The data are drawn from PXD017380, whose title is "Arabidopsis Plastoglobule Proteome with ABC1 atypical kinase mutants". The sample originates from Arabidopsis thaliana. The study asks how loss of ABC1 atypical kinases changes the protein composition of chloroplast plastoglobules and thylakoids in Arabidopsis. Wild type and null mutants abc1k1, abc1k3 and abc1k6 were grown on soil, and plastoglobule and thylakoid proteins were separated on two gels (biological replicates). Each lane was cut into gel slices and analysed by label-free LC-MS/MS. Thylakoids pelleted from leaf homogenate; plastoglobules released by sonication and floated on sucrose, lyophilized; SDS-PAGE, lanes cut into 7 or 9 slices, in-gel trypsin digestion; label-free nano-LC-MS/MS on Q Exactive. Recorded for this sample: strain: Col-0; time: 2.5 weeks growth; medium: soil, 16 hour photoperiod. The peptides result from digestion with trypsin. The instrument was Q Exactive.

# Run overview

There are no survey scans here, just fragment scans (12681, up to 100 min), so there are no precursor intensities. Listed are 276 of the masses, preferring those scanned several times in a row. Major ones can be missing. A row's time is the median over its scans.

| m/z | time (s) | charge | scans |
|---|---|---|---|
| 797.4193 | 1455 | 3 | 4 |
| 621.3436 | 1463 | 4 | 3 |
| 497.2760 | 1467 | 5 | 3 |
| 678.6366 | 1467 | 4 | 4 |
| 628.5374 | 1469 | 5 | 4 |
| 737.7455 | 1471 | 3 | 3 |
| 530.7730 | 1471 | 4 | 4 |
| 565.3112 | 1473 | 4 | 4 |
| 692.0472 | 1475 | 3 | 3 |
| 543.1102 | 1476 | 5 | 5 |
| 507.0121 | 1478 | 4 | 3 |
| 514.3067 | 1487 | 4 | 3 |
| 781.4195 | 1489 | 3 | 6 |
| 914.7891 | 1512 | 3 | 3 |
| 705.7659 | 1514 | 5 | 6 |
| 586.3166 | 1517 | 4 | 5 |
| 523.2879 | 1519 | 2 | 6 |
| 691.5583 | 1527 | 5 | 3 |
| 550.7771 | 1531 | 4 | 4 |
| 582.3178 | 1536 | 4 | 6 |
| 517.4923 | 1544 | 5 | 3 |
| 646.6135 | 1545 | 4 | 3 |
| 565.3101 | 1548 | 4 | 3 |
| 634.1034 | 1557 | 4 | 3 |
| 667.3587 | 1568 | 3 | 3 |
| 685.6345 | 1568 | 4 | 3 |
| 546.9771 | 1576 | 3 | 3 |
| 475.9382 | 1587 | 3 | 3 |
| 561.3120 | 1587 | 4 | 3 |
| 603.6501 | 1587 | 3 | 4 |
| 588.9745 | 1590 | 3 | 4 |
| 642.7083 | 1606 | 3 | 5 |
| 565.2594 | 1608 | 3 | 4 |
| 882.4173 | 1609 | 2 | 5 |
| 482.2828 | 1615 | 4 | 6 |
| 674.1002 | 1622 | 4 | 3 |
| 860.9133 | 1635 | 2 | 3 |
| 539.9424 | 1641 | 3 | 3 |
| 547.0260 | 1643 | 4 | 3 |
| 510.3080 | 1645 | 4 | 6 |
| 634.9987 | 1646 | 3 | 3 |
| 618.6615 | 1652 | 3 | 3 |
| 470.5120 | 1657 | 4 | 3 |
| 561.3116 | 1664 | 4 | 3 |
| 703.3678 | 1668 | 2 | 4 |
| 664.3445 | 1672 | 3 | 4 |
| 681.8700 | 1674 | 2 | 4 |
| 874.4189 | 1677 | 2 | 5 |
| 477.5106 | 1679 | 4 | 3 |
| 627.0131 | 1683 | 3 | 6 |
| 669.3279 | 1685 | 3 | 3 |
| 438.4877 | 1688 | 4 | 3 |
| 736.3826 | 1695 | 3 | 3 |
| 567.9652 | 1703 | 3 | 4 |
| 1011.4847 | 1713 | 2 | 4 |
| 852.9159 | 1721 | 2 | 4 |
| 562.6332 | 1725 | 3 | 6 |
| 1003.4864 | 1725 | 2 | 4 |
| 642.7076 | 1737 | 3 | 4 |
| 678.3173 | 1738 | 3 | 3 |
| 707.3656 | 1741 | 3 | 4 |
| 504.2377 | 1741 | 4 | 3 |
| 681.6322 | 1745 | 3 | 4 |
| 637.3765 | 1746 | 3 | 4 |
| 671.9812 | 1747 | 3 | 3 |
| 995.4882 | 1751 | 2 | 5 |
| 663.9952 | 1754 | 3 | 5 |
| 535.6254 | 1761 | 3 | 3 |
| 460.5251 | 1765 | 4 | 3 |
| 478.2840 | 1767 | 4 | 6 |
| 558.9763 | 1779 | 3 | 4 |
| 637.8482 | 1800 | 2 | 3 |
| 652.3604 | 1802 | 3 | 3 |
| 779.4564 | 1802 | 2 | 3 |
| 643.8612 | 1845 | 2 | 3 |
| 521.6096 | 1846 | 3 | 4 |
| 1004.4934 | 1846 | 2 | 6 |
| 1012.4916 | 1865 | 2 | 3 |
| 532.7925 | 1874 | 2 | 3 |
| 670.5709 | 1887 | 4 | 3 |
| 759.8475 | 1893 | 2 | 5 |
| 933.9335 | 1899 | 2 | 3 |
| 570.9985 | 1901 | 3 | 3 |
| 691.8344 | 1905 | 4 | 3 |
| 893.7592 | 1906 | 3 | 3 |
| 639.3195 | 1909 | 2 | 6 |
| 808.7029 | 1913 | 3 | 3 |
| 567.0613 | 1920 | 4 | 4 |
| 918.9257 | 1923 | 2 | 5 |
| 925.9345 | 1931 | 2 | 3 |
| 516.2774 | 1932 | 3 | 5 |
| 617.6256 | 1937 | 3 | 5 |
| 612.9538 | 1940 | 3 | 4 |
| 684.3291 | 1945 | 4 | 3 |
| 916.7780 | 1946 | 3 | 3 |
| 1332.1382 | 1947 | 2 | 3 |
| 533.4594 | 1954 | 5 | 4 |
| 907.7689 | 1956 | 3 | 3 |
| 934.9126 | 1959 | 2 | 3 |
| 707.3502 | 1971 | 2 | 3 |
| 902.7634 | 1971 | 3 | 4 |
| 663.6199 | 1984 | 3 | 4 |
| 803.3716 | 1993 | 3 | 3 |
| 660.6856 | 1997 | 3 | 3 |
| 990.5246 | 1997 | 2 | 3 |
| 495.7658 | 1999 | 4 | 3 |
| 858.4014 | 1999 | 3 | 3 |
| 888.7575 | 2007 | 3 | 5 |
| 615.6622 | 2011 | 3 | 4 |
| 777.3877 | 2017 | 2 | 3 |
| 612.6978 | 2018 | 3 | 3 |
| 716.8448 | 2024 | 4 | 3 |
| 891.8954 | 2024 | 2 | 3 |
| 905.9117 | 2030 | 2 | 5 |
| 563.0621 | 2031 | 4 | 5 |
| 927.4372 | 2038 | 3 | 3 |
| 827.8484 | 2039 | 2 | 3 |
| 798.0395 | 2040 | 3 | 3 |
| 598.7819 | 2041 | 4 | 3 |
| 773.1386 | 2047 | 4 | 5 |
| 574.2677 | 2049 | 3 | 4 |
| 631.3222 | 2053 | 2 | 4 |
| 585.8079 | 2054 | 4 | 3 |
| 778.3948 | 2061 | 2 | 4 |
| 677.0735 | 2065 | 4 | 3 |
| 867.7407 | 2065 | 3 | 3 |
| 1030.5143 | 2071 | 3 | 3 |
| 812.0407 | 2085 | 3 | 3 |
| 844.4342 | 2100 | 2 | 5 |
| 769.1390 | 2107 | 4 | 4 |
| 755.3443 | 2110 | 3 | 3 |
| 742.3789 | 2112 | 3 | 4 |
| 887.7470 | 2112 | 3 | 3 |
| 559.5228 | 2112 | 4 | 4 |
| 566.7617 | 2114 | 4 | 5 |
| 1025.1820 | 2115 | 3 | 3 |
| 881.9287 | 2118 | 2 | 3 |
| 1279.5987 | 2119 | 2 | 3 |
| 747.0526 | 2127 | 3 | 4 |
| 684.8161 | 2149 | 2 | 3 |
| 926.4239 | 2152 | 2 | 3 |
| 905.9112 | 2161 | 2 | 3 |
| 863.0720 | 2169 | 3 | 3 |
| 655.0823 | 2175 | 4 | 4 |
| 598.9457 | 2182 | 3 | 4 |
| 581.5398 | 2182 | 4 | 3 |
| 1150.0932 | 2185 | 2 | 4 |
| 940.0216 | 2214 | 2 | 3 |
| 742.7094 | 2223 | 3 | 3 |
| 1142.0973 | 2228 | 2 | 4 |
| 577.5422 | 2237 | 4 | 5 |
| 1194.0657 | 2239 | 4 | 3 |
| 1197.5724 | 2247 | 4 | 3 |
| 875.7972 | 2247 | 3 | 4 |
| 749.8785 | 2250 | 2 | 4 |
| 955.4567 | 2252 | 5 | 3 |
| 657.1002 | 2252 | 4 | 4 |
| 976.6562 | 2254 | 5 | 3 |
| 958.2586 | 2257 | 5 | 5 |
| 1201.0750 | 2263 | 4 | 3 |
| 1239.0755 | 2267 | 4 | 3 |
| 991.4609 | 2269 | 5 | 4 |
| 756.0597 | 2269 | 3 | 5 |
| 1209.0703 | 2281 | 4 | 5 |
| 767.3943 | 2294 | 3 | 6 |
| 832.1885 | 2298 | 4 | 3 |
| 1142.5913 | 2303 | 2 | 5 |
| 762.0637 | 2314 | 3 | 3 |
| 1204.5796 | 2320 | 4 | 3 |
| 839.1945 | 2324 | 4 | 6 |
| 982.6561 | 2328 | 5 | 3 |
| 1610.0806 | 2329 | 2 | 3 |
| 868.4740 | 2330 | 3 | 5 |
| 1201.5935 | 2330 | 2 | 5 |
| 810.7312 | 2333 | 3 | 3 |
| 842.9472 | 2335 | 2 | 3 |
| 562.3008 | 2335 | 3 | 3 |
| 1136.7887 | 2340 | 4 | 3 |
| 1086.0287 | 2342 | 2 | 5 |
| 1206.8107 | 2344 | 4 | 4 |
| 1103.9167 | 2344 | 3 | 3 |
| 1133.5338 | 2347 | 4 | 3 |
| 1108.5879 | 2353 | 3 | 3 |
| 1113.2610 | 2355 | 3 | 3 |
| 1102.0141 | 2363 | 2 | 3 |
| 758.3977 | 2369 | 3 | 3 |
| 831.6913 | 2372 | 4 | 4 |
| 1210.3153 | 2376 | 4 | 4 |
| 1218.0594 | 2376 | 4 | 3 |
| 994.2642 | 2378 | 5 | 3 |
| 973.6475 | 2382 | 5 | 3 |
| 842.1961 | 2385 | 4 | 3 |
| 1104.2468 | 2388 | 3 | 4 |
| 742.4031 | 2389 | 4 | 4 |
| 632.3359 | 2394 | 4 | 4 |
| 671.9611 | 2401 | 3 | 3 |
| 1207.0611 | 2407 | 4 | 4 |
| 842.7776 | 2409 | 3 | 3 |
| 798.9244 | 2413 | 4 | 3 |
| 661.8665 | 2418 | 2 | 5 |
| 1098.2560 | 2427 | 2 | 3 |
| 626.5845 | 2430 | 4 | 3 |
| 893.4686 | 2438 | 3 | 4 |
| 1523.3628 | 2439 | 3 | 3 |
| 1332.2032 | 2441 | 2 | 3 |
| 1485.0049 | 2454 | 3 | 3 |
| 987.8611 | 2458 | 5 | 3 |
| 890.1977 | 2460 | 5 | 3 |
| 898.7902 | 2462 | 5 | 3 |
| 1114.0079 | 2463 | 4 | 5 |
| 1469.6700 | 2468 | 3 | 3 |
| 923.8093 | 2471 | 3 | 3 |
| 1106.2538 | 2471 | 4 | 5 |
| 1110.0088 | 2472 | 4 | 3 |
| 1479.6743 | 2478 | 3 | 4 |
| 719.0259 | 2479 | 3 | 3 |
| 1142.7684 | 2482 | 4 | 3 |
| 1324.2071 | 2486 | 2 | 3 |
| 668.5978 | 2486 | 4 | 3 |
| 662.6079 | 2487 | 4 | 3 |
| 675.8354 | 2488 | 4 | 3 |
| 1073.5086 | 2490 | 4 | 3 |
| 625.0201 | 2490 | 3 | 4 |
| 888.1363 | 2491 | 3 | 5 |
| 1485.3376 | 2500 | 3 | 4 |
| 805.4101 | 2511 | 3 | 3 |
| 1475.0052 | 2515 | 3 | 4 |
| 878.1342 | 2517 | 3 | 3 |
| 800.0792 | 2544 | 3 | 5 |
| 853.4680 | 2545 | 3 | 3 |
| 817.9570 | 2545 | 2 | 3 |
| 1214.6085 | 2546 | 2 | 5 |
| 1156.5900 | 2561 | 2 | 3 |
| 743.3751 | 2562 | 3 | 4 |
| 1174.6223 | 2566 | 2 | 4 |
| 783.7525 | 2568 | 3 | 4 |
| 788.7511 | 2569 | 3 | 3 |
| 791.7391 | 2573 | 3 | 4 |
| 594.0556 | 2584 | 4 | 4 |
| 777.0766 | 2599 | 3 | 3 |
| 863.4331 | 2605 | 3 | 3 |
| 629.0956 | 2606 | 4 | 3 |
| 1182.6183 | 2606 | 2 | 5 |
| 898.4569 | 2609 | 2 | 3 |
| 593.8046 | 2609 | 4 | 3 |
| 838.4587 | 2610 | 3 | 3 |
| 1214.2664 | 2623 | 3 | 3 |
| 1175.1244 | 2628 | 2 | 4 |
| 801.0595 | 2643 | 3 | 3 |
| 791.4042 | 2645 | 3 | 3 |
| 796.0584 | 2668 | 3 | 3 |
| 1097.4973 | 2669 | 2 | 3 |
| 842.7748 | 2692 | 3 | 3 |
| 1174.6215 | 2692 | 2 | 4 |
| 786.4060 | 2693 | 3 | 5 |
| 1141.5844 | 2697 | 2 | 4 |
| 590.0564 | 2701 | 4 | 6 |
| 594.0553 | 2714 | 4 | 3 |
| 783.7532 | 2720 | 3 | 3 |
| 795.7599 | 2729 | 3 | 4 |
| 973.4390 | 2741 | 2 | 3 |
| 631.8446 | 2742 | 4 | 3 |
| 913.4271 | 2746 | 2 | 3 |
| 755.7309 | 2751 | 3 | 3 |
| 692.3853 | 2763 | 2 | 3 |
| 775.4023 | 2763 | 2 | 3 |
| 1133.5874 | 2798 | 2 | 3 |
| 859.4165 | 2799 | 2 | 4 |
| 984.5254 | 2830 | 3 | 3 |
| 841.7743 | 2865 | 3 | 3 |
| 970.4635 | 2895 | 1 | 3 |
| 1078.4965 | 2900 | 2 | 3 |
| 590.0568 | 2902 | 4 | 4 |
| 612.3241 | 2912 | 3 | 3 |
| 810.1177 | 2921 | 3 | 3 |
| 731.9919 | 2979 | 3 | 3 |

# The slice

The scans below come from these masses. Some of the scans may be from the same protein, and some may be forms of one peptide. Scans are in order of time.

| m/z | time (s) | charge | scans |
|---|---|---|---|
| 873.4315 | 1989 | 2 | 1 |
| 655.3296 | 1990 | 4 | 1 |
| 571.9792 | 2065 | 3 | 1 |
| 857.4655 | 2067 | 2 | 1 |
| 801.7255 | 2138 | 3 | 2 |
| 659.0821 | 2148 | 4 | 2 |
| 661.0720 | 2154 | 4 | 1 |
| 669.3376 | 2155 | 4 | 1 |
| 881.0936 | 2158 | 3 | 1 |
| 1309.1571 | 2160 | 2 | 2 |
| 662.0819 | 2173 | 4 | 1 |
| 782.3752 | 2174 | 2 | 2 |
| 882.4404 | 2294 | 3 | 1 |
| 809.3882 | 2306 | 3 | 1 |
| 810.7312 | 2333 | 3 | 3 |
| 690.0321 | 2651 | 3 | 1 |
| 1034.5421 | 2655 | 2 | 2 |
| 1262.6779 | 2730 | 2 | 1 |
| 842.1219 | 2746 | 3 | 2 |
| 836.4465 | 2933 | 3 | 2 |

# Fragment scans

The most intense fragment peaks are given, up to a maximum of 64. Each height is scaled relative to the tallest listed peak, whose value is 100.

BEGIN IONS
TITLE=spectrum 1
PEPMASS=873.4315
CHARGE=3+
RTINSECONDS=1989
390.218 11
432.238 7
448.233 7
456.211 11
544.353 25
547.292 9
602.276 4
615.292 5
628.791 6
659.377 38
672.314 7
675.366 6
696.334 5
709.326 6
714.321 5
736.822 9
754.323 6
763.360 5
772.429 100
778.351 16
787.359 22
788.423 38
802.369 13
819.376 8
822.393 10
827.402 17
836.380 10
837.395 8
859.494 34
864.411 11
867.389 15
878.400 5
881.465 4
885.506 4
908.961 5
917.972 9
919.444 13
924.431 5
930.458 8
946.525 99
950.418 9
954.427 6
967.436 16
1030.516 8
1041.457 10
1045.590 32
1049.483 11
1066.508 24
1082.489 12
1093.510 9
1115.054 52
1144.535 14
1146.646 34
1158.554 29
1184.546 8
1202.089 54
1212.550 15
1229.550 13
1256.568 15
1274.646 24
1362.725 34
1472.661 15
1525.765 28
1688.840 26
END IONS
Matches:
#1 SKSSPDAEKYYSETVSSLN[Deamidated]NVLAK (prob. 0.85)
#2 SKSSPDAEKYYSETVSSLNN[Deamidated]VLAK (prob. 0.05)
Too few site-determining ions to place the modification firmly.
Fragment assignments for the first candidate: 946.525: y9, 1202.089: y22++, 1115.054: y20++, 659.377: y6, 859.494: y8, 1146.646: y11, 1362.725: y13, 1045.590: y10, 1158.554: y21++, 1525.765: y14, 1688.840: y15, 544.353: y5, 1066.508: y19++, 787.359: b14++, 778.351: b14-H2O++, 1472.661: b13, 1256.568: b11, 1144.535: b21++, 802.369: b8, 1093.510: b10, 736.822: b13++, 930.458: b9, 672.314: b12++, 628.791: b11++, 908.961: y16++, 602.276: b6

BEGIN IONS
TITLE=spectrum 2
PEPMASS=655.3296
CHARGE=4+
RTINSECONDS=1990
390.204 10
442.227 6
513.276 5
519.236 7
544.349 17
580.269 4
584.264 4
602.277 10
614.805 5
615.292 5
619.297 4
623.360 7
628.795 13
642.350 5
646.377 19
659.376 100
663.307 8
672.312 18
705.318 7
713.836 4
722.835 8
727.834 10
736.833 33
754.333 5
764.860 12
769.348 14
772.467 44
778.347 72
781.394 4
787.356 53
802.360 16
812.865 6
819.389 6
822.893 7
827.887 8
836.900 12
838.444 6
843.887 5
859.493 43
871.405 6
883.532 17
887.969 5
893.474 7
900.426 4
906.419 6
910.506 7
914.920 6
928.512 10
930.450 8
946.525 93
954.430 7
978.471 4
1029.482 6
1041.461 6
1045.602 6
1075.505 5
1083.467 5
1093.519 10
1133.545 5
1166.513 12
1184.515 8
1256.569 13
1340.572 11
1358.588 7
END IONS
The same neutral mass as scan 1, at another charge and at about the same time. Shared peaks include scan 1's b12++, b13++, b14++, y5, y6, y8, y9 and y10.
Matches:
#1 SKSSPDAEKYYSETVSSLN[Deamidated]NVLAK (prob. 0.95)
Fragment assignments: 659.376: y6, 946.525: y9, 778.347: b14-H2O++, 787.356: b14++, 772.467: y7, 859.493: y8, 736.833: b13++, 672.312: b12++, 544.349: y5, 802.360: b8, 1256.569: b11, 628.795: b11++, 836.900: b15++, 928.512: y9-H2O, 727.834: b13-H2O++, 390.204: b4, 1093.519: b10, 602.277: b6, 930.450: b9, 827.887: b15-H2O++, 663.307: b12-H2O++, 871.405: b16-H2O++, 1045.602: y10, 1029.482: b19-NH3++, 914.920: b17-H2O++, 1075.505: b10-H2O, 642.350: y6-NH3, 584.264: b6-H2O

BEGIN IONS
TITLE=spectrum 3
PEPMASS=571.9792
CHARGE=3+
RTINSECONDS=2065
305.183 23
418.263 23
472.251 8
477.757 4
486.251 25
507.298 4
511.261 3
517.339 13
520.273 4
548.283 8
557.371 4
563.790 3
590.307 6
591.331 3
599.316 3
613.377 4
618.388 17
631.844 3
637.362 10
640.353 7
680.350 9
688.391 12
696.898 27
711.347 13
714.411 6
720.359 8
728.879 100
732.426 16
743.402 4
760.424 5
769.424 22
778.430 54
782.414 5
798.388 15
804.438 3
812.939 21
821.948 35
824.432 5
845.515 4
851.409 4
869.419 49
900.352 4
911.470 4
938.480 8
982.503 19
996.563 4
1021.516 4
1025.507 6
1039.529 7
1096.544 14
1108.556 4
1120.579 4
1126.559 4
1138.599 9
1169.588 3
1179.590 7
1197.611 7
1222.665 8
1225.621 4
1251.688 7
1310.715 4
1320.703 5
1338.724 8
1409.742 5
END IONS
Matches:
#1 ASYLRYDLNTVISAK (prob. 0.99)
Fragment assignments: 778.430: y13++, 869.419: b7, 821.948: y14++, 696.898: y12++, 418.263: y4, 305.183: y3, 769.424: y13-H2O++, 812.939: y14-H2O++, 982.503: b8, 618.388: y6, 732.426: y7, 1096.544: b9, 517.339: y5, 688.391: y12-NH3++, 548.283: internal-LRYD, 640.353: y11++, 1179.590: b10-H2O, 1197.611: b10, 714.411: y7-H2O, 1409.742: b12, 845.515: y8, 851.409: b7-H2O, 631.844: y11-NH3++, 591.331: b5

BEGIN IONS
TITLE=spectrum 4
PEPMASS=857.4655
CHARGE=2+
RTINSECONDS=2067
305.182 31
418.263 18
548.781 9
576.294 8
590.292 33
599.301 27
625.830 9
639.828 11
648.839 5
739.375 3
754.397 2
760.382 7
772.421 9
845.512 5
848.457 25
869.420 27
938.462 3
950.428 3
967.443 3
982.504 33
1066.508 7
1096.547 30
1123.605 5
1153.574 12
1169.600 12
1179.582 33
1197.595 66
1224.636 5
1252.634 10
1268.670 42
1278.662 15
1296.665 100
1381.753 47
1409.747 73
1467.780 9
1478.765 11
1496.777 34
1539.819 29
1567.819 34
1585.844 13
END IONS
The same neutral mass as scan 3, in a different charge state and at about the same time. Shared peaks include scan 3's b7, b8, b9, b10, b12, y3 and y8.
Matches:
#1 ASYLRYDLNTVISAK (prob. 0.99)
Fragment assignments: 1296.665: b11, 1409.747: b12, 1197.595: b10, 1381.753: a12, 1268.670: a11, 1496.777: b13, 1567.819: b14, 982.504: b8, 1179.582: b10-H2O, 590.292: b10-H2O++, 305.182: y3, 1096.547: b9, 1539.819: a14, 869.420: b7, 599.301: b10++, 848.457: precursor-H2O++, 1278.662: b11-H2O, 1169.600: a10, 639.828: b11-H2O++, 1478.765: b13-H2O, 548.781: b9++, 845.512: y8, 1123.605: y10, 648.839: b11++, 754.397: b6

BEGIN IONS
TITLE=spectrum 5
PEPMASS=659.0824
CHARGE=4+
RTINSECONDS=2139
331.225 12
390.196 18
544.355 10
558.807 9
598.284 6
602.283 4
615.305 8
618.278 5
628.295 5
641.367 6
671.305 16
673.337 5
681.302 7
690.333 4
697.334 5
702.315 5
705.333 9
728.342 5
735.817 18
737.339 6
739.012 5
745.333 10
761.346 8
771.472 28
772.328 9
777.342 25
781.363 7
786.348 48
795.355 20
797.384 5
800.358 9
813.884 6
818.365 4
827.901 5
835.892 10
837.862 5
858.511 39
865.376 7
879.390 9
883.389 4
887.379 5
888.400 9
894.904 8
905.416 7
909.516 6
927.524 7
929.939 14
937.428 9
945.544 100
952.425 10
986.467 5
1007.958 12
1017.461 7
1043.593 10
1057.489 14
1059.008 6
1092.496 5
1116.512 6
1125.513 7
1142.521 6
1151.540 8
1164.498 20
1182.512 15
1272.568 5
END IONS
Matches:
#1 SKSSP[Oxidation]DAEKYYSETVSSLNNVLAK (prob. 0.35)
Fragment assignments: 945.544: y9, 786.348: b14-H2O++, 858.511: y8, 771.472: y7, 795.355: b14++, 735.817: b13-H2O++, 390.196: b4, 671.305: b7-H2O, 544.355: y5, 835.892: b15-H2O++, 879.390: b16-H2O++, 800.358: b8-H2O, 888.400: b16++, 927.524: y9-H2O, 641.367: y6-NH3, 697.334: b19+++, 1272.568: b11, 1092.496: b10-NH3, 618.278: b6, 818.365: b8

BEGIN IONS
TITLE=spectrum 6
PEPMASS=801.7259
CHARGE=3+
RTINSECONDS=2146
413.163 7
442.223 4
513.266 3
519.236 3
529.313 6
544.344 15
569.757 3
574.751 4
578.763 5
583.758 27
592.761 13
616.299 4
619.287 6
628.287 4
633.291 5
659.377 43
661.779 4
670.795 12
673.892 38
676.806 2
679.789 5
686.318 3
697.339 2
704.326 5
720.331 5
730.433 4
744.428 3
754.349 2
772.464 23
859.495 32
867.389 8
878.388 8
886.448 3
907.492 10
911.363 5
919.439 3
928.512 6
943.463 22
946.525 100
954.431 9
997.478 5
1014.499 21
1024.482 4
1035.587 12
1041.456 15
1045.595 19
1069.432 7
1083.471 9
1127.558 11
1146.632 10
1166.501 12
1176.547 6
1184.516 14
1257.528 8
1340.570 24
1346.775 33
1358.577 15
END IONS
Compared with scan 1, this peptide measures about 215.12 Da lighter. Shared peaks include scan 1's y5, y6, y8, y9, y10 and y11. Moved by the same mass, divided by the ion's charge: scan 1's b10 to 878.388 (b8 here), b11 to 1041.456 (b9 here), b13 to 1257.528 (b11 here), b14++ to 679.789 (b12++ here).
Matches:
#1 SSPDAEKYYSETVSSLN[Deamidated]NVLAK (prob. 0.80)
#2 SSPDAEKYYSETVSSLNN[Deamidated]VLAK (prob. 0.05)
Too few site-determining ions to place the modification firmly.
Fragment assignments for the first candidate: 946.525: y9, 659.377: y6, 859.495: y8, 1340.570: b12-H2O, 772.464: y7, 1045.595: y10, 1041.456: b9, 1358.577: b12, 544.344: y5, 670.795: b12-H2O++, 1146.632: y11, 1257.528: b11, 878.388: b8, 928.512: y9-H2O, 679.789: b12++, 720.331: b13-H2O++, 704.326: internal-PDAEKY

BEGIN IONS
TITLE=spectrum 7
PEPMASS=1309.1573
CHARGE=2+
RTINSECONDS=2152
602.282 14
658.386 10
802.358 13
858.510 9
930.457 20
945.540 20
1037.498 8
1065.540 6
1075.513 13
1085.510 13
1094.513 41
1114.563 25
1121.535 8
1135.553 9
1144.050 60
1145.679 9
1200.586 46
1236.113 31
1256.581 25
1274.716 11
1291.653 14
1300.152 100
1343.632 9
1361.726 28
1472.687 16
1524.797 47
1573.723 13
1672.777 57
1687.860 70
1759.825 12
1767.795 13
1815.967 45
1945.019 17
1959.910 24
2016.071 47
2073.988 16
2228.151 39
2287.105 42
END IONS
Relative to scan 1, this peptide measures about 0.97 Da lighter. Recurring here: that scan's b6, b8, b9, b11 and b13. Shifted by that mass, divided by the ion's charge: that scan's b21++ to 1144.050, y8 to 858.510, y9 to 945.540, y11 to 1145.679, y13 to 1361.726.
Matches:
#1 SKSSPDAEKYYSETVSSLNNVLAK (prob. 0.99)
Fragment assignments: 1300.152: precursor-H2O++, 1687.860: y15, 1144.050: b21++, 1672.777: b15, 1524.797: y14, 2016.071: y18, 1200.586: b22++, 1815.967: y16, 2287.105: b21, 1094.513: b20++, 2228.151: y20, 1236.113: b23++, 1361.726: y13, 1114.563: y20++, 1256.581: b11, 1959.910: b18, 945.540: y9, 930.457: b9, 1945.019: y17, 2073.988: b19, 1472.687: b13, 602.282: b6, 1075.513: b10-H2O, 802.358: b8, 1573.723: b14, 1085.510: b20-H2O++, 1759.825: b16, 1274.716: y12, 658.386: y6, 1135.553: b21-NH3++, 1145.679: y11, 1343.632: b12, 858.510: y8, 1037.498: b19++

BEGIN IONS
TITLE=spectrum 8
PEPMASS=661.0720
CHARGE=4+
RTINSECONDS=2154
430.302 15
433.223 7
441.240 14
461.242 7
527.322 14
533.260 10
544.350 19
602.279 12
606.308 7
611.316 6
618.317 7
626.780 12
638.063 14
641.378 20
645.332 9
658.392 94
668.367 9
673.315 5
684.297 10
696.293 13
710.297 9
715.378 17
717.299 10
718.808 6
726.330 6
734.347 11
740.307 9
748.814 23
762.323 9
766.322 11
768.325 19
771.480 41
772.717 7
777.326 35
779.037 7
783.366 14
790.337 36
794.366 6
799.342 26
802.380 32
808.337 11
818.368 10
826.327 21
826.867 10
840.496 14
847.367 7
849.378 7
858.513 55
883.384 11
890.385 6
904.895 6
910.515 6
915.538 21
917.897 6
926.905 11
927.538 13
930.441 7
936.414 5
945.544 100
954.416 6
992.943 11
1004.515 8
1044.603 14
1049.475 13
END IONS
Relative to scan 7, this peptide measures about 23.96 Da heavier. Shared peaks include that scan's b6, y6, y8 and y9. Shifted by that mass, divided by the ion's charge: that scan's b8 to 826.327, b9 to 954.416, b19++ to 1049.475.
Matches:
#1 SKSSPDAEKYYSETVSSLNNVLAK plus an aluminium ion in place of three protons (+23.958 Da), site not determined (prob. 0.90)
Fragment assignments: 945.544: y9, 658.392: y6, 858.513: y8, 771.480: y7, 790.337: b14-H2O++, 799.342: b14++, 748.814: b13++, 826.327: b8, 641.378: y6-NH3, 544.350: y5, 430.302: y4, 1044.603: y10, 840.496: y8-H2O, 527.322: y5-NH3, 927.538: y9-H2O, 1049.475: b19++, 602.279: b6, 883.384: b16-H2O++, 926.905: b17-H2O++, 684.297: b12++, 740.307: b13-NH3++, 954.416: b9, 673.315: b7, 936.414: b9-H2O

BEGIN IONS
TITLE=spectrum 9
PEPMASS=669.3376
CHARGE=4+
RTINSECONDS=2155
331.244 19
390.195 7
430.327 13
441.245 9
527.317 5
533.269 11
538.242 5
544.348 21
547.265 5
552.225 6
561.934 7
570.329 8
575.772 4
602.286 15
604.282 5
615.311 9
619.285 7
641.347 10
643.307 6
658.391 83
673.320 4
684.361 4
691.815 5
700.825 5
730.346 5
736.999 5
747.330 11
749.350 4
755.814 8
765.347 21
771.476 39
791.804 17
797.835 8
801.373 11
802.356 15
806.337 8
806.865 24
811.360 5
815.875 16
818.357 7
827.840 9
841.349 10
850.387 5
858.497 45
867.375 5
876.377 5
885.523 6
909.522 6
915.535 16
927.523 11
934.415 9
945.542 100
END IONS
Relative to scan 7, this peptide measures about 57.02 Da heavier. Recurring here: that scan's b6, b8, y6, y8 and y9.
Matches:
#1 SKSSPDAEK[Carbamidomethyl]YYSETVSSLNNVLAK (prob. 0.65)
Fragment assignments: 945.542: y9, 658.391: y6, 858.497: y8, 771.476: y7, 806.865: b14-H2O++, 765.347: b13++, 544.348: y5, 815.875: b14++, 802.356: b8, 602.286: b6, 927.523: y9-H2O, 441.245: internal-LNNV, 390.195: b4, 527.317: y5-NH3, 700.825: b12++, 691.815: b12-H2O++, 673.320: b7, 575.772: b10++

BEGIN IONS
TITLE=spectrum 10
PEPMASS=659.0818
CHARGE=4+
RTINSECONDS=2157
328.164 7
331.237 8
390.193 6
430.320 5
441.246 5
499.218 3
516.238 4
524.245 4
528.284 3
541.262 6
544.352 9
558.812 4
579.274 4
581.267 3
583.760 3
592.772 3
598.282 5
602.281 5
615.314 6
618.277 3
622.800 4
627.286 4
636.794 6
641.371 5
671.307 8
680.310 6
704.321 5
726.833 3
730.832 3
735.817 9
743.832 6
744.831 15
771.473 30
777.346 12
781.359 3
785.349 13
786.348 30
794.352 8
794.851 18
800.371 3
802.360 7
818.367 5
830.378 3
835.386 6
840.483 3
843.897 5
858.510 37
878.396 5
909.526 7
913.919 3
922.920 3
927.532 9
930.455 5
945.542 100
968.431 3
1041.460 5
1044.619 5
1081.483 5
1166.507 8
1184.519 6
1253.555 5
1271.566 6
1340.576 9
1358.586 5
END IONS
Relative to scan 7, this peptide measures about 16.00 Da heavier. Recurring here: that scan's y8 and y9. Shifted by that mass: scan 7's b6 to 618.277, b8 to 818.367.
Matches:
#1 SKSSP[Oxidation]DAEKYYSETVSSLNNVLAK (prob. 0.50)
Fragment assignments: 945.542: y9, 858.510: y8, 786.348: b14-H2O++, 771.473: y7, 744.831: b13++, 927.532: y9-H2O, 544.352: y5, 735.817: b13-H2O++, 671.307: b7-H2O, 331.237: y3, 328.164: internal-NNV, 390.193: b4, 680.310: b12++, 636.794: b11++, 641.371: y6-NH3, 818.367: b8, 441.246: internal-LNNV, 1044.619: y10, 840.483: y8-H2O, 922.920: b17-H2O++, 618.277: b6

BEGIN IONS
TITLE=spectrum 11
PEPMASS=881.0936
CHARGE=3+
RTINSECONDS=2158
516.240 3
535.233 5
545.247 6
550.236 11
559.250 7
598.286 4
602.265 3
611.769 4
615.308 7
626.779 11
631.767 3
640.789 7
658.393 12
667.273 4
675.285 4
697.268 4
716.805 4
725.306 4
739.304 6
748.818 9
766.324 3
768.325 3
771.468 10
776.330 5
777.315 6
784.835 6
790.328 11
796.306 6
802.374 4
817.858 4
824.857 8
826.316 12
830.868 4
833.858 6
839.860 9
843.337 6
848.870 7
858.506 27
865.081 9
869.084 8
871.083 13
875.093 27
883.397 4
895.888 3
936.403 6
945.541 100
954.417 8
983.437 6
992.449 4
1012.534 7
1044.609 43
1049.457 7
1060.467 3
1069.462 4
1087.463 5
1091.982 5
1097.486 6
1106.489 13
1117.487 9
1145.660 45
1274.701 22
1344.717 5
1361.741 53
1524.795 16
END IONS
The same neutral mass as scan 8, in a different charge state and at about the same time. A modification may sit on another residue here, which would move the fragments between the two sites. Recurring here: scan 8's b9, b13++, b19++, y6, y7, y8, y9 and y10.
Matches:
#1 SKSSPDAEKYYSETVSSLNNVLAK + an aluminium ion in place of three protons (+23.958 Da) (site open) (prob. 0.90)
Fragment assignments: 945.541: y9, 1361.741: y13, 1145.660: y11, 1044.609: y10, 875.093: precursor-H2O+++, 858.506: y8, 1274.701: y12, 1524.795: y14, 1106.489: b20++, 658.393: y6, 826.316: b8, 790.328: b14-H2O++, 550.236: b10-H2O++, 771.468: y7, 1117.487: b10, 748.818: b13++, 839.860: b15-H2O++, 954.417: b9, 848.870: b15++, 559.250: b10++, 1049.457: b19++, 936.403: b9-H2O, 983.437: b18-H2O++, 1097.486: b20-H2O++, 1344.717: y13-NH3, 697.268: b7, 992.449: b18++, 675.285: b12-H2O++, 631.767: b11-H2O++

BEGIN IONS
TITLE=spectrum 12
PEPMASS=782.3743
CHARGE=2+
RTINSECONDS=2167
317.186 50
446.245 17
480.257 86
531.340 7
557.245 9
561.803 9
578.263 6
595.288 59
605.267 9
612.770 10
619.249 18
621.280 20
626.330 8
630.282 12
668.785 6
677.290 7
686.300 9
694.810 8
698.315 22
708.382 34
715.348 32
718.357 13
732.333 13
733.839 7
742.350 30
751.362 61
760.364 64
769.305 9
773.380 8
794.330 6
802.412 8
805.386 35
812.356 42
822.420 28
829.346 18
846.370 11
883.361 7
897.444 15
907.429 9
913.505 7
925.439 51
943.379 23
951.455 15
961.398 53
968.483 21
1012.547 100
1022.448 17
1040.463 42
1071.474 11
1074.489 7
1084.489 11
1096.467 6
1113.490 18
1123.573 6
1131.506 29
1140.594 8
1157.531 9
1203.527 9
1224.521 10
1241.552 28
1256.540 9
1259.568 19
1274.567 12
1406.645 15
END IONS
Matches:
#1 LFQTIDNLDYAAR + an aluminium ion in place of three protons (+23.958 Da) (site open) (prob. 0.90)
Fragment assignments: 480.257: y4, 595.288: y5, 961.398: y8, 805.386: y7-NH3, 708.382: y6, 742.350: b6, 822.420: y7, 943.379: y8-H2O, 951.455: b8-H2O, 1084.489: b9, 1157.531: y10-H2O, 773.380: precursor-H2O++, 1074.489: y9, 578.263: y5-NH3

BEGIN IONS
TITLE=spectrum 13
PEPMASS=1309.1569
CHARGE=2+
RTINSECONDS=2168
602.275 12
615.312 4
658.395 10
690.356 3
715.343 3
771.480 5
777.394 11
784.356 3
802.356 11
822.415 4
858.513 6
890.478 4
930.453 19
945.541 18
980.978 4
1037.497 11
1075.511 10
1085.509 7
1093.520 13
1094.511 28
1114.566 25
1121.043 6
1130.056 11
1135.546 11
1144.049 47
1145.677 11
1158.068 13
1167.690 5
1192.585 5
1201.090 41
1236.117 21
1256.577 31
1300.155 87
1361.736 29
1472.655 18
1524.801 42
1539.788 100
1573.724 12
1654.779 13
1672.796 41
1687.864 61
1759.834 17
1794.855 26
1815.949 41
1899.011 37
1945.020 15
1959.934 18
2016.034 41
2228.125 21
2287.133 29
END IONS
Same precursor as scan 7 and at about the same time. Shared peaks include scan 7's y13, y14, y15, y16, y17, y18, y20 and y20++.
Matches:
#1 SKSSPDAEKYYSETVSSLNNVLAK (prob. 0.99)
Fragment assignments: 1300.155: precursor-H2O++, 1687.864: y15, 1144.049: b21++, 1524.801: y14, 1815.949: y16, 2016.034: y18, 1672.796: b15, 1256.577: b11, 1361.736: y13, 2287.133: b21, 1094.511: b20++, 1114.566: y20++, 1236.117: b23++, 2228.125: y20, 930.453: b9, 945.541: y9, 1959.934: b18, 1472.655: b13, 1759.834: b16, 1945.020: y17, 1158.068: y21++, 1093.520: b10, 1654.779: b15-H2O, 1573.724: b14, 602.275: b6, 1145.677: y11, 1135.546: b21-NH3++, 1037.497: b19++, 802.356: b8, 658.395: y6, 1075.511: b10-H2O, 1085.509: b20-H2O++, 858.513: y8, 771.480: y7, 1192.585: y22-H2O++, 784.356: b8-H2O

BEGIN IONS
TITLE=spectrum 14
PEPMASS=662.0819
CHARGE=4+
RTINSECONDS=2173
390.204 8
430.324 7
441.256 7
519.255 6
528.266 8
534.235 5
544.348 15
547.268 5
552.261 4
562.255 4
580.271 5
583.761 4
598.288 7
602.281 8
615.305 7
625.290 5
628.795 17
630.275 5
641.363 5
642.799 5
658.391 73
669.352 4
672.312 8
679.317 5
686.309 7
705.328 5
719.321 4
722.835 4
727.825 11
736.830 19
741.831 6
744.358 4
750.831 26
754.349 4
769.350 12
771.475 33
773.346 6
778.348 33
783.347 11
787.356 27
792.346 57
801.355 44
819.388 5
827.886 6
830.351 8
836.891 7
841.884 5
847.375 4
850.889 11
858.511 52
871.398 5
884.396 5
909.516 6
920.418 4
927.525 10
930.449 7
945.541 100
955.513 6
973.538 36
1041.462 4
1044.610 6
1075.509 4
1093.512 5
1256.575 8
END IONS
Against scan 7, this peptide measures about 28.00 Da heavier. The peaks in common include scan 7's b6, b9, b11, y6, y8 and y9.
Matches:
#1 SKSSPDAEKYYS[Formyl]ETVSSLNNVLAK (prob. 0.65)
#2 SKSSPDAEKYYSET[Formyl]VSSLNNVLAK (prob. 0.15)
Too few site-determining ions to place the modification firmly.
Fragment assignments for the first candidate: 945.541: y9, 658.391: y6, 792.346: b14-H2O++, 858.511: y8, 801.355: b14++, 771.475: y7, 750.831: b13++, 628.795: b11++, 544.348: y5, 850.889: b15++, 927.525: y9-H2O, 390.204: b4, 602.281: b6, 1256.575: b11, 930.449: b9, 686.309: b12++, 1044.610: y10, 741.831: b13-H2O++, 1093.512: b10, 841.884: b15-H2O++, 641.363: y6-NH3, 547.268: b10++, 1075.509: b10-H2O

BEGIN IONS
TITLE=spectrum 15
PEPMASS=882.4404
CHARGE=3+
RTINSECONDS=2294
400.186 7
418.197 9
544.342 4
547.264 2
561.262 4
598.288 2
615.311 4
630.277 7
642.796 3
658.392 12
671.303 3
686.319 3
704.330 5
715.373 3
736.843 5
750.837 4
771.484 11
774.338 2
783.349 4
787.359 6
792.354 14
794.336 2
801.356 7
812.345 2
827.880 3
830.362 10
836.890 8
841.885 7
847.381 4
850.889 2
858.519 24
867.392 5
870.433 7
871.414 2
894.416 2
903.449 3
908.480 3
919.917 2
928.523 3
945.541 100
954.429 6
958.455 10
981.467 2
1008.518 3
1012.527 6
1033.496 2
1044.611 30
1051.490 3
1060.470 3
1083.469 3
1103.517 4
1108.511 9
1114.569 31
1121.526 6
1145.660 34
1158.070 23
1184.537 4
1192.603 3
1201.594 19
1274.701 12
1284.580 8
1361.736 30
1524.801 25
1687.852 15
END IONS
Against scan 7, the neutral mass is about 28.00 Da heavier. Shared peaks include scan 7's y8, y9, y11, y12, y13, y14, y15 and y20++. Moved by the same mass, divided by the ion's charge: scan 7's b6 to 630.277, b8 to 830.362, b9 to 958.455, b11 to 1284.580, b19++ to 1051.490.
Matches:
#1 S[Formyl]KSSPDAEKYYSETVSSLNNVLAK (prob. 0.60)
#2 [Formyl]-SKSSPDAEKYYSETVSSLNNVLAK (prob. 0.15)
Too few site-determining ions to place the modification firmly.
Fragment assignments for the first candidate: 945.541: y9, 1145.660: y11, 1114.569: y20++, 1044.611: y10, 1361.736: y13, 1524.801: y14, 858.519: y8, 1158.070: y21++, 1201.594: y22++, 1687.852: y15, 792.354: b14-H2O++, 658.392: y6, 1274.701: y12, 771.484: y7, 830.362: b8, 958.455: b9, 1108.511: b20++, 418.197: b4, 1284.580: b11, 801.356: b14++, 841.885: b15-H2O++, 630.277: b6, 400.186: b4-H2O, 1121.526: b10, 704.330: internal-PDAEKY, 1103.517: b10-H2O, 561.262: b10++, 750.837: b13++, 544.342: y5, 1192.603: y22-H2O++, 908.480: y16++, 1008.518: y18++, 686.319: b12++, 642.796: b11++, 1051.490: b19++, 928.523: y9-NH3, 812.345: b8-H2O, 894.416: b16++, 850.889: b15++

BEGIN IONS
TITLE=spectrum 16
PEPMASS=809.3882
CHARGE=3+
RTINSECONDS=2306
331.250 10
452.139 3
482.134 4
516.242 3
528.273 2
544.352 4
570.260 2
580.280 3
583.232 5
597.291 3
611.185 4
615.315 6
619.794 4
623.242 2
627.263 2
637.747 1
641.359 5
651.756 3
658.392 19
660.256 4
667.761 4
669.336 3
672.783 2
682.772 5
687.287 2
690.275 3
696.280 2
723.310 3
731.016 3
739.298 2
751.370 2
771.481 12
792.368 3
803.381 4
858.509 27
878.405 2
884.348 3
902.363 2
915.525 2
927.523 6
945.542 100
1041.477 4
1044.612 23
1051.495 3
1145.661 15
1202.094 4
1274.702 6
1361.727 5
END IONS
Compared with scan 8, this peptide measures about 215.12 Da lighter. The peaks in common include scan 8's y5, y6, y7, y8, y9 and y10. Shifted by that mass: scan 8's b9 to 739.298 (b7 here).
Matches:
#1 SSPDAEKYYSETVSSLNNVLAK, carrying an aluminium ion in place of three protons (+23.958 Da) at an undetermined site (prob. 0.90)
Fragment assignments: 945.542: y9, 858.509: y8, 1044.612: y10, 658.392: y6, 1145.661: y11, 771.481: y7, 927.523: y9-H2O, 1274.702: y12, 1361.727: y13, 682.772: b12-H2O++, 641.359: y6-NH3, 544.352: y5, 803.381: precursor-H2O+++, 611.185: b6, 884.348: b8-H2O, 751.370: y20+++, 902.363: b8, 739.298: b7

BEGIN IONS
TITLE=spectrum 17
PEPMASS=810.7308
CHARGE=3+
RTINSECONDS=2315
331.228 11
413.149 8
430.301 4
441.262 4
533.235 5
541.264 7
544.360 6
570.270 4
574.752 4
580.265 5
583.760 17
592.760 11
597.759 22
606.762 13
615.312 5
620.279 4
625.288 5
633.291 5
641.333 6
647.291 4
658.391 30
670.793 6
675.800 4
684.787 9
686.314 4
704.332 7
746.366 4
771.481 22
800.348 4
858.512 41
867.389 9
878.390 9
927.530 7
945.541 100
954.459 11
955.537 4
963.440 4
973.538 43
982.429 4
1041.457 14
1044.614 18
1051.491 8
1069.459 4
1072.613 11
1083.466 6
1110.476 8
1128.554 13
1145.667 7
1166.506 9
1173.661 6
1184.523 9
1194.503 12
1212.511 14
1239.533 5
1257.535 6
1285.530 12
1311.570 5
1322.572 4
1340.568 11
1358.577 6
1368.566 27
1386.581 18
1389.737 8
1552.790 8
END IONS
Against scan 16, this peptide measures about 4.03 Da heavier. The peaks in common include scan 16's y6, y7, y8, y9 and y10.
Matches:
#1 SSPDAEKYYSET[Formyl]VSSLNNVLAK (prob. 0.70)
#2 SSPDAEKYYS[Formyl]ETVSSLNNVLAK (prob. 0.10)
#3 SSPDAEKYYSETVS[Formyl]SLNNVLAK (prob. 0.05)
Too few site-determining ions to place the modification firmly.
Fragment assignments for the first candidate: 945.541: y9, 858.512: y8, 658.391: y6, 1368.566: b12-H2O, 771.481: y7, 1044.614: y10, 1386.581: b12, 1041.457: b9, 1128.554: y20++, 331.228: y3, 684.787: b12-H2O++, 878.390: b8, 1552.790: y14, 1389.737: y13, 1110.476: b10-H2O, 927.530: y9-H2O, 541.264: internal-PDAEK, 704.332: internal-PDAEKY, 1173.661: y11, 1358.577: a12, 1257.535: b11, 1239.533: b11-H2O, 430.301: y4

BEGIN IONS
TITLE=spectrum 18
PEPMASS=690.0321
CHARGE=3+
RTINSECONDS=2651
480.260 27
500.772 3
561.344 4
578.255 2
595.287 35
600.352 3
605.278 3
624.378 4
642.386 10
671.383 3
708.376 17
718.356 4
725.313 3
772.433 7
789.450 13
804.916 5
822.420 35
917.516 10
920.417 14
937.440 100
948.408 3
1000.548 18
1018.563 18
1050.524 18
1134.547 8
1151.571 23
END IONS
Compared with scan 12, the neutral mass is about 504.34 Da heavier. Shared peaks include that scan's y4, y5, y6 and y7.
Matches:
#1 DLTAKLFQTIDNLDYAAR (prob. 0.99)
Fragment assignments: 937.440: y8, 822.420: y7, 595.287: y5, 480.260: y4, 1151.571: y10, 1050.524: y9, 1000.548: b9-H2O, 1018.563: b9, 708.376: y6, 920.417: y8-NH3, 789.450: b7, 917.516: b8, 642.386: b6, 1134.547: y10-NH3, 772.433: b7-NH3, 624.378: b6-H2O, 500.772: b9-H2O++, 578.255: y5-NH3

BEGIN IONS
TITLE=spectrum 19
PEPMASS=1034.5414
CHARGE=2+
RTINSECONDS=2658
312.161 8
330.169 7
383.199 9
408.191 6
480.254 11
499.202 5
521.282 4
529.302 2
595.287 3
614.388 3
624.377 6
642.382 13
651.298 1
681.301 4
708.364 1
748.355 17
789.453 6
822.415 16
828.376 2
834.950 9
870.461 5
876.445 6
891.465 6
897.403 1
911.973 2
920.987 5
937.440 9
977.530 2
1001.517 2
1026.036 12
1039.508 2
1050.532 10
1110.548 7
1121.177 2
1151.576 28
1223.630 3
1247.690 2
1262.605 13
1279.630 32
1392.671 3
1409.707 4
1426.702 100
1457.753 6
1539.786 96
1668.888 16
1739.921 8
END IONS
Same neutral mass as scan 18, at another charge and at about the same time. Shared peaks include that scan's b7, y4, y5, y6, y7, y8, y9 and y10.
Matches:
#1 DLTAKLFQTIDNLDYAAR (prob. 0.99)
Fragment assignments: 1426.702: y12, 1539.786: y13, 1279.630: y11, 1151.576: y10, 822.415: y7, 642.382: b6, 1262.605: y11-NH3, 1026.036: precursor-NH3++, 480.254: y4, 1050.532: y9, 383.199: b4-H2O, 937.440: y8, 312.161: b3-H2O, 330.169: b3, 789.453: b7, 876.445: b15++, 624.377: b6-H2O, 595.287: y5, 614.388: a6, 529.302: b5, 1001.517: b9-NH3, 911.973: b16++, 708.364: y6

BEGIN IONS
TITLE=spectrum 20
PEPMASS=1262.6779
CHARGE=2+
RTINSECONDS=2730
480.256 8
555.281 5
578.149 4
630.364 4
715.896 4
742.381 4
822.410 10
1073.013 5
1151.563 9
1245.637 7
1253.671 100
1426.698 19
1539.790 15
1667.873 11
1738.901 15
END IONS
Relative to scan 18, this peptide measures about 456.27 Da heavier. The peaks in common include scan 18's y4, y7 and y10.
Matches:
#1 QSLKDLTAKLFQTIDNLDYAAR (prob. 0.90)
Fragment assignments: 1253.671: precursor-H2O++, 1426.698: y12, 1738.901: y15, 1539.790: y13, 1667.873: y14, 822.410: y7, 1151.563: y10, 480.256: y4, 555.281: b5-NH3

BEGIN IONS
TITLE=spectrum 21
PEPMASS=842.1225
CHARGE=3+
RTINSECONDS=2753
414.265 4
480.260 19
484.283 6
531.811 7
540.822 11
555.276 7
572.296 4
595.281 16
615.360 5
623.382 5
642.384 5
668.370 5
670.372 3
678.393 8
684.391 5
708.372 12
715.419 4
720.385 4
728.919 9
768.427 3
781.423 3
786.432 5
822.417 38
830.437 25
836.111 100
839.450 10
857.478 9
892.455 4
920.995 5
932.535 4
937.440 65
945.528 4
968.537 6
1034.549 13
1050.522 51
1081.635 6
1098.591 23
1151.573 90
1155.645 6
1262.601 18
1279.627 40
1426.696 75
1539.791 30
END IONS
Same neutral mass as scan 20, at another charge and at about the same time. The peaks in common include scan 20's y4, y7, y10, y12 and y13.
Matches:
#1 QSLKDLTAKLFQTIDNLDYAAR (prob. 0.99)
Fragment assignments: 836.111: precursor-H2O+++, 1151.573: y10, 1426.696: y12, 937.440: y8, 1050.522: y9, 1279.627: y11, 822.417: y7, 1539.791: y13, 1098.591: y19++, 480.260: y4, 1262.601: y11-NH3, 595.281: y5, 1034.549: y18++, 708.372: y6, 540.822: b10-H2O++, 839.450: b8-H2O, 728.919: b13-H2O++, 857.478: b8, 678.393: b12-H2O++, 555.276: b5-NH3, 484.283: b9-H2O++, 968.537: b9-NH3, 1081.635: b10-NH3, 786.432: b7, 668.370: b6-NH3, 572.296: b5, 768.427: b7-H2O

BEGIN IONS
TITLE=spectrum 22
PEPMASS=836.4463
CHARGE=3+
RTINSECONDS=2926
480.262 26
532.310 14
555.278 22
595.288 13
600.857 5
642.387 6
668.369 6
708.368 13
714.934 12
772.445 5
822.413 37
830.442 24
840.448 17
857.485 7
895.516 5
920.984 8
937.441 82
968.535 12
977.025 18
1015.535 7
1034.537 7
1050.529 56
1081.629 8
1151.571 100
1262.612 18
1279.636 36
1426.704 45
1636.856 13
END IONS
Compared with scan 20, this peptide measures about 17.02 Da lighter. Recurring here: that scan's y4, y7, y10 and y12.
Matches:
#1 [Gln->pyro-Glu]-QSLKDLTAKLFQTIDNLDYAAR (prob. 0.99)
Fragment assignments: 1151.571: y10, 937.441: y8, 1050.529: y9, 1426.704: y12, 822.413: y7, 1279.636: y11, 480.262: y4, 830.442: precursor-H2O+++, 555.278: b5, 977.025: y17++, 1262.612: y11-NH3, 840.448: b8, 532.310: b10-H2O++, 708.368: y6, 595.288: y5, 968.535: b9, 1081.629: b10, 1034.537: y18++, 668.369: b6

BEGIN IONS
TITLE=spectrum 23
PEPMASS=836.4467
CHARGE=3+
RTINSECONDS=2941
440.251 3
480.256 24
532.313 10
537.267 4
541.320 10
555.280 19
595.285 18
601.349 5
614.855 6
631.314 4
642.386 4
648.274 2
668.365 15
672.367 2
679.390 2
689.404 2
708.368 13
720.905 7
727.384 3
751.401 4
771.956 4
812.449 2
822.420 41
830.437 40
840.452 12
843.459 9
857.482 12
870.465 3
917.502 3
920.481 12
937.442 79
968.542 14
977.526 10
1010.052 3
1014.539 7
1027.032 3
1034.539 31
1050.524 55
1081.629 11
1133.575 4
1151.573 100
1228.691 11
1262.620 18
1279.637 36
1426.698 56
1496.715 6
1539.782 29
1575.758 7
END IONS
Same precursor as scan 22 and at about the same time. Recurring here: scan 22's y6, y7, y8, y9, y10, y11, y12 and y18++.
Matches:
#1 [Gln->pyro-Glu]-QSLKDLTAKLFQTIDNLDYAAR (prob. 0.99)
Fragment assignments: 1151.573: y10, 937.442: y8, 1426.698: y12, 1050.524: y9, 822.420: y7, 830.437: precursor-H2O+++, 1279.637: y11, 1034.539: y18++, 1539.782: y13, 480.256: y4, 555.280: b5, 1262.620: y11-NH3, 595.285: y5, 668.365: b6, 968.542: b9, 708.368: y6, 920.481: y16++, 840.452: b8, 1081.629: b10, 1228.691: b11, 541.320: b10++, 532.313: b10-H2O++, 843.459: b15++, 1014.539: b18++, 614.855: b11++, 751.401: b7-H2O, 1133.575: y10-H2O, 631.314: y11-H2O++, 537.267: b5-H2O, 440.251: b4, 812.449: a8

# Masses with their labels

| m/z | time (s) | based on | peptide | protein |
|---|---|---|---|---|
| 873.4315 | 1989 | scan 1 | SKSSPDAEKYYSETVSSLN[Deamidated]NVLAK (site uncertain) | PSBQ2 |
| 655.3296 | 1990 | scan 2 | SKSSPDAEKYYSETVSSLN[Deamidated]NVLAK | PSBQ2 |
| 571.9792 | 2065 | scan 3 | ASYLRYDLNTVISAK | PSBQ2 |
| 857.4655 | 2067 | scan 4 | ASYLRYDLNTVISAK | PSBQ2 |
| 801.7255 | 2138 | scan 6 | SSPDAEKYYSETVSSLN[Deamidated]NVLAK (site uncertain) | PSBQ2 |
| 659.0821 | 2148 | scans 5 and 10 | SKSSP[Oxidation]DAEKYYSETVSSLNNVLAK (uncertain) | PSBQ2, if the peptide is right |
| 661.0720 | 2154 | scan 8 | SKSSPDAEKYYSETVSSLNNVLAK, carrying an aluminium ion in place of three protons (+23.958 Da) at an undetermined site | PSBQ2 |
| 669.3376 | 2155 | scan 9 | SKSSPDAEK[Carbamidomethyl]YYSETVSSLNNVLAK (uncertain) | PSBQ2, if the peptide is right |
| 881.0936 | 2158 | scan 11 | SKSSPDAEKYYSETVSSLNNVLAK with an aluminium ion in place of three protons (+23.958 Da); the site is not settled | PSBQ2 |
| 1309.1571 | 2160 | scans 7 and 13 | SKSSPDAEKYYSETVSSLNNVLAK | PSBQ2 |
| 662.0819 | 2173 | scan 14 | SKSSPDAEKYYS[Formyl]ETVSSLNNVLAK (site uncertain) | PSBQ2 |
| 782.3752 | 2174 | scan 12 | LFQTIDNLDYAAR, carrying an aluminium ion in place of three protons (+23.958 Da) at an undetermined site | PSBQ2 |
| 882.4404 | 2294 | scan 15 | S[Formyl]KSSPDAEKYYSETVSSLNNVLAK (uncertain) | PSBQ2, if the peptide is right |
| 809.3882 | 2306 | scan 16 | SSPDAEKYYSETVSSLNNVLAK + an aluminium ion in place of three protons (+23.958 Da) (site open) | PSBQ2 |
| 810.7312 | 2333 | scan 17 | SSPDAEKYYSET[Formyl]VSSLNNVLAK (site uncertain) | PSBQ2 |
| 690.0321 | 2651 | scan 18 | DLTAKLFQTIDNLDYAAR | PSBQ2 |
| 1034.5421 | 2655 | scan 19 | DLTAKLFQTIDNLDYAAR | PSBQ2 |
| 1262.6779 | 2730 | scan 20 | QSLKDLTAKLFQTIDNLDYAAR | PSBQ2 |
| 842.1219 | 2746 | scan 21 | QSLKDLTAKLFQTIDNLDYAAR | PSBQ2 |
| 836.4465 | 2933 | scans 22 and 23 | [Gln->pyro-Glu]-QSLKDLTAKLFQTIDNLDYAAR | PSBQ2 |

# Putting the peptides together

- Scans 1, 2, 3, 4, 6, 7, 8, 11, 12, 13, 14, 16, 17, 18, 19, 20, 21, 22 and 23: 6 peptides of Oxygen-evolving enhancer protein 3-2, chloroplastic (PSBQ2, Q41932). These scans cover residues 163-177 and 183-228 of its 230 residues. Scans 5, 9, 10 and 15 may belong here too.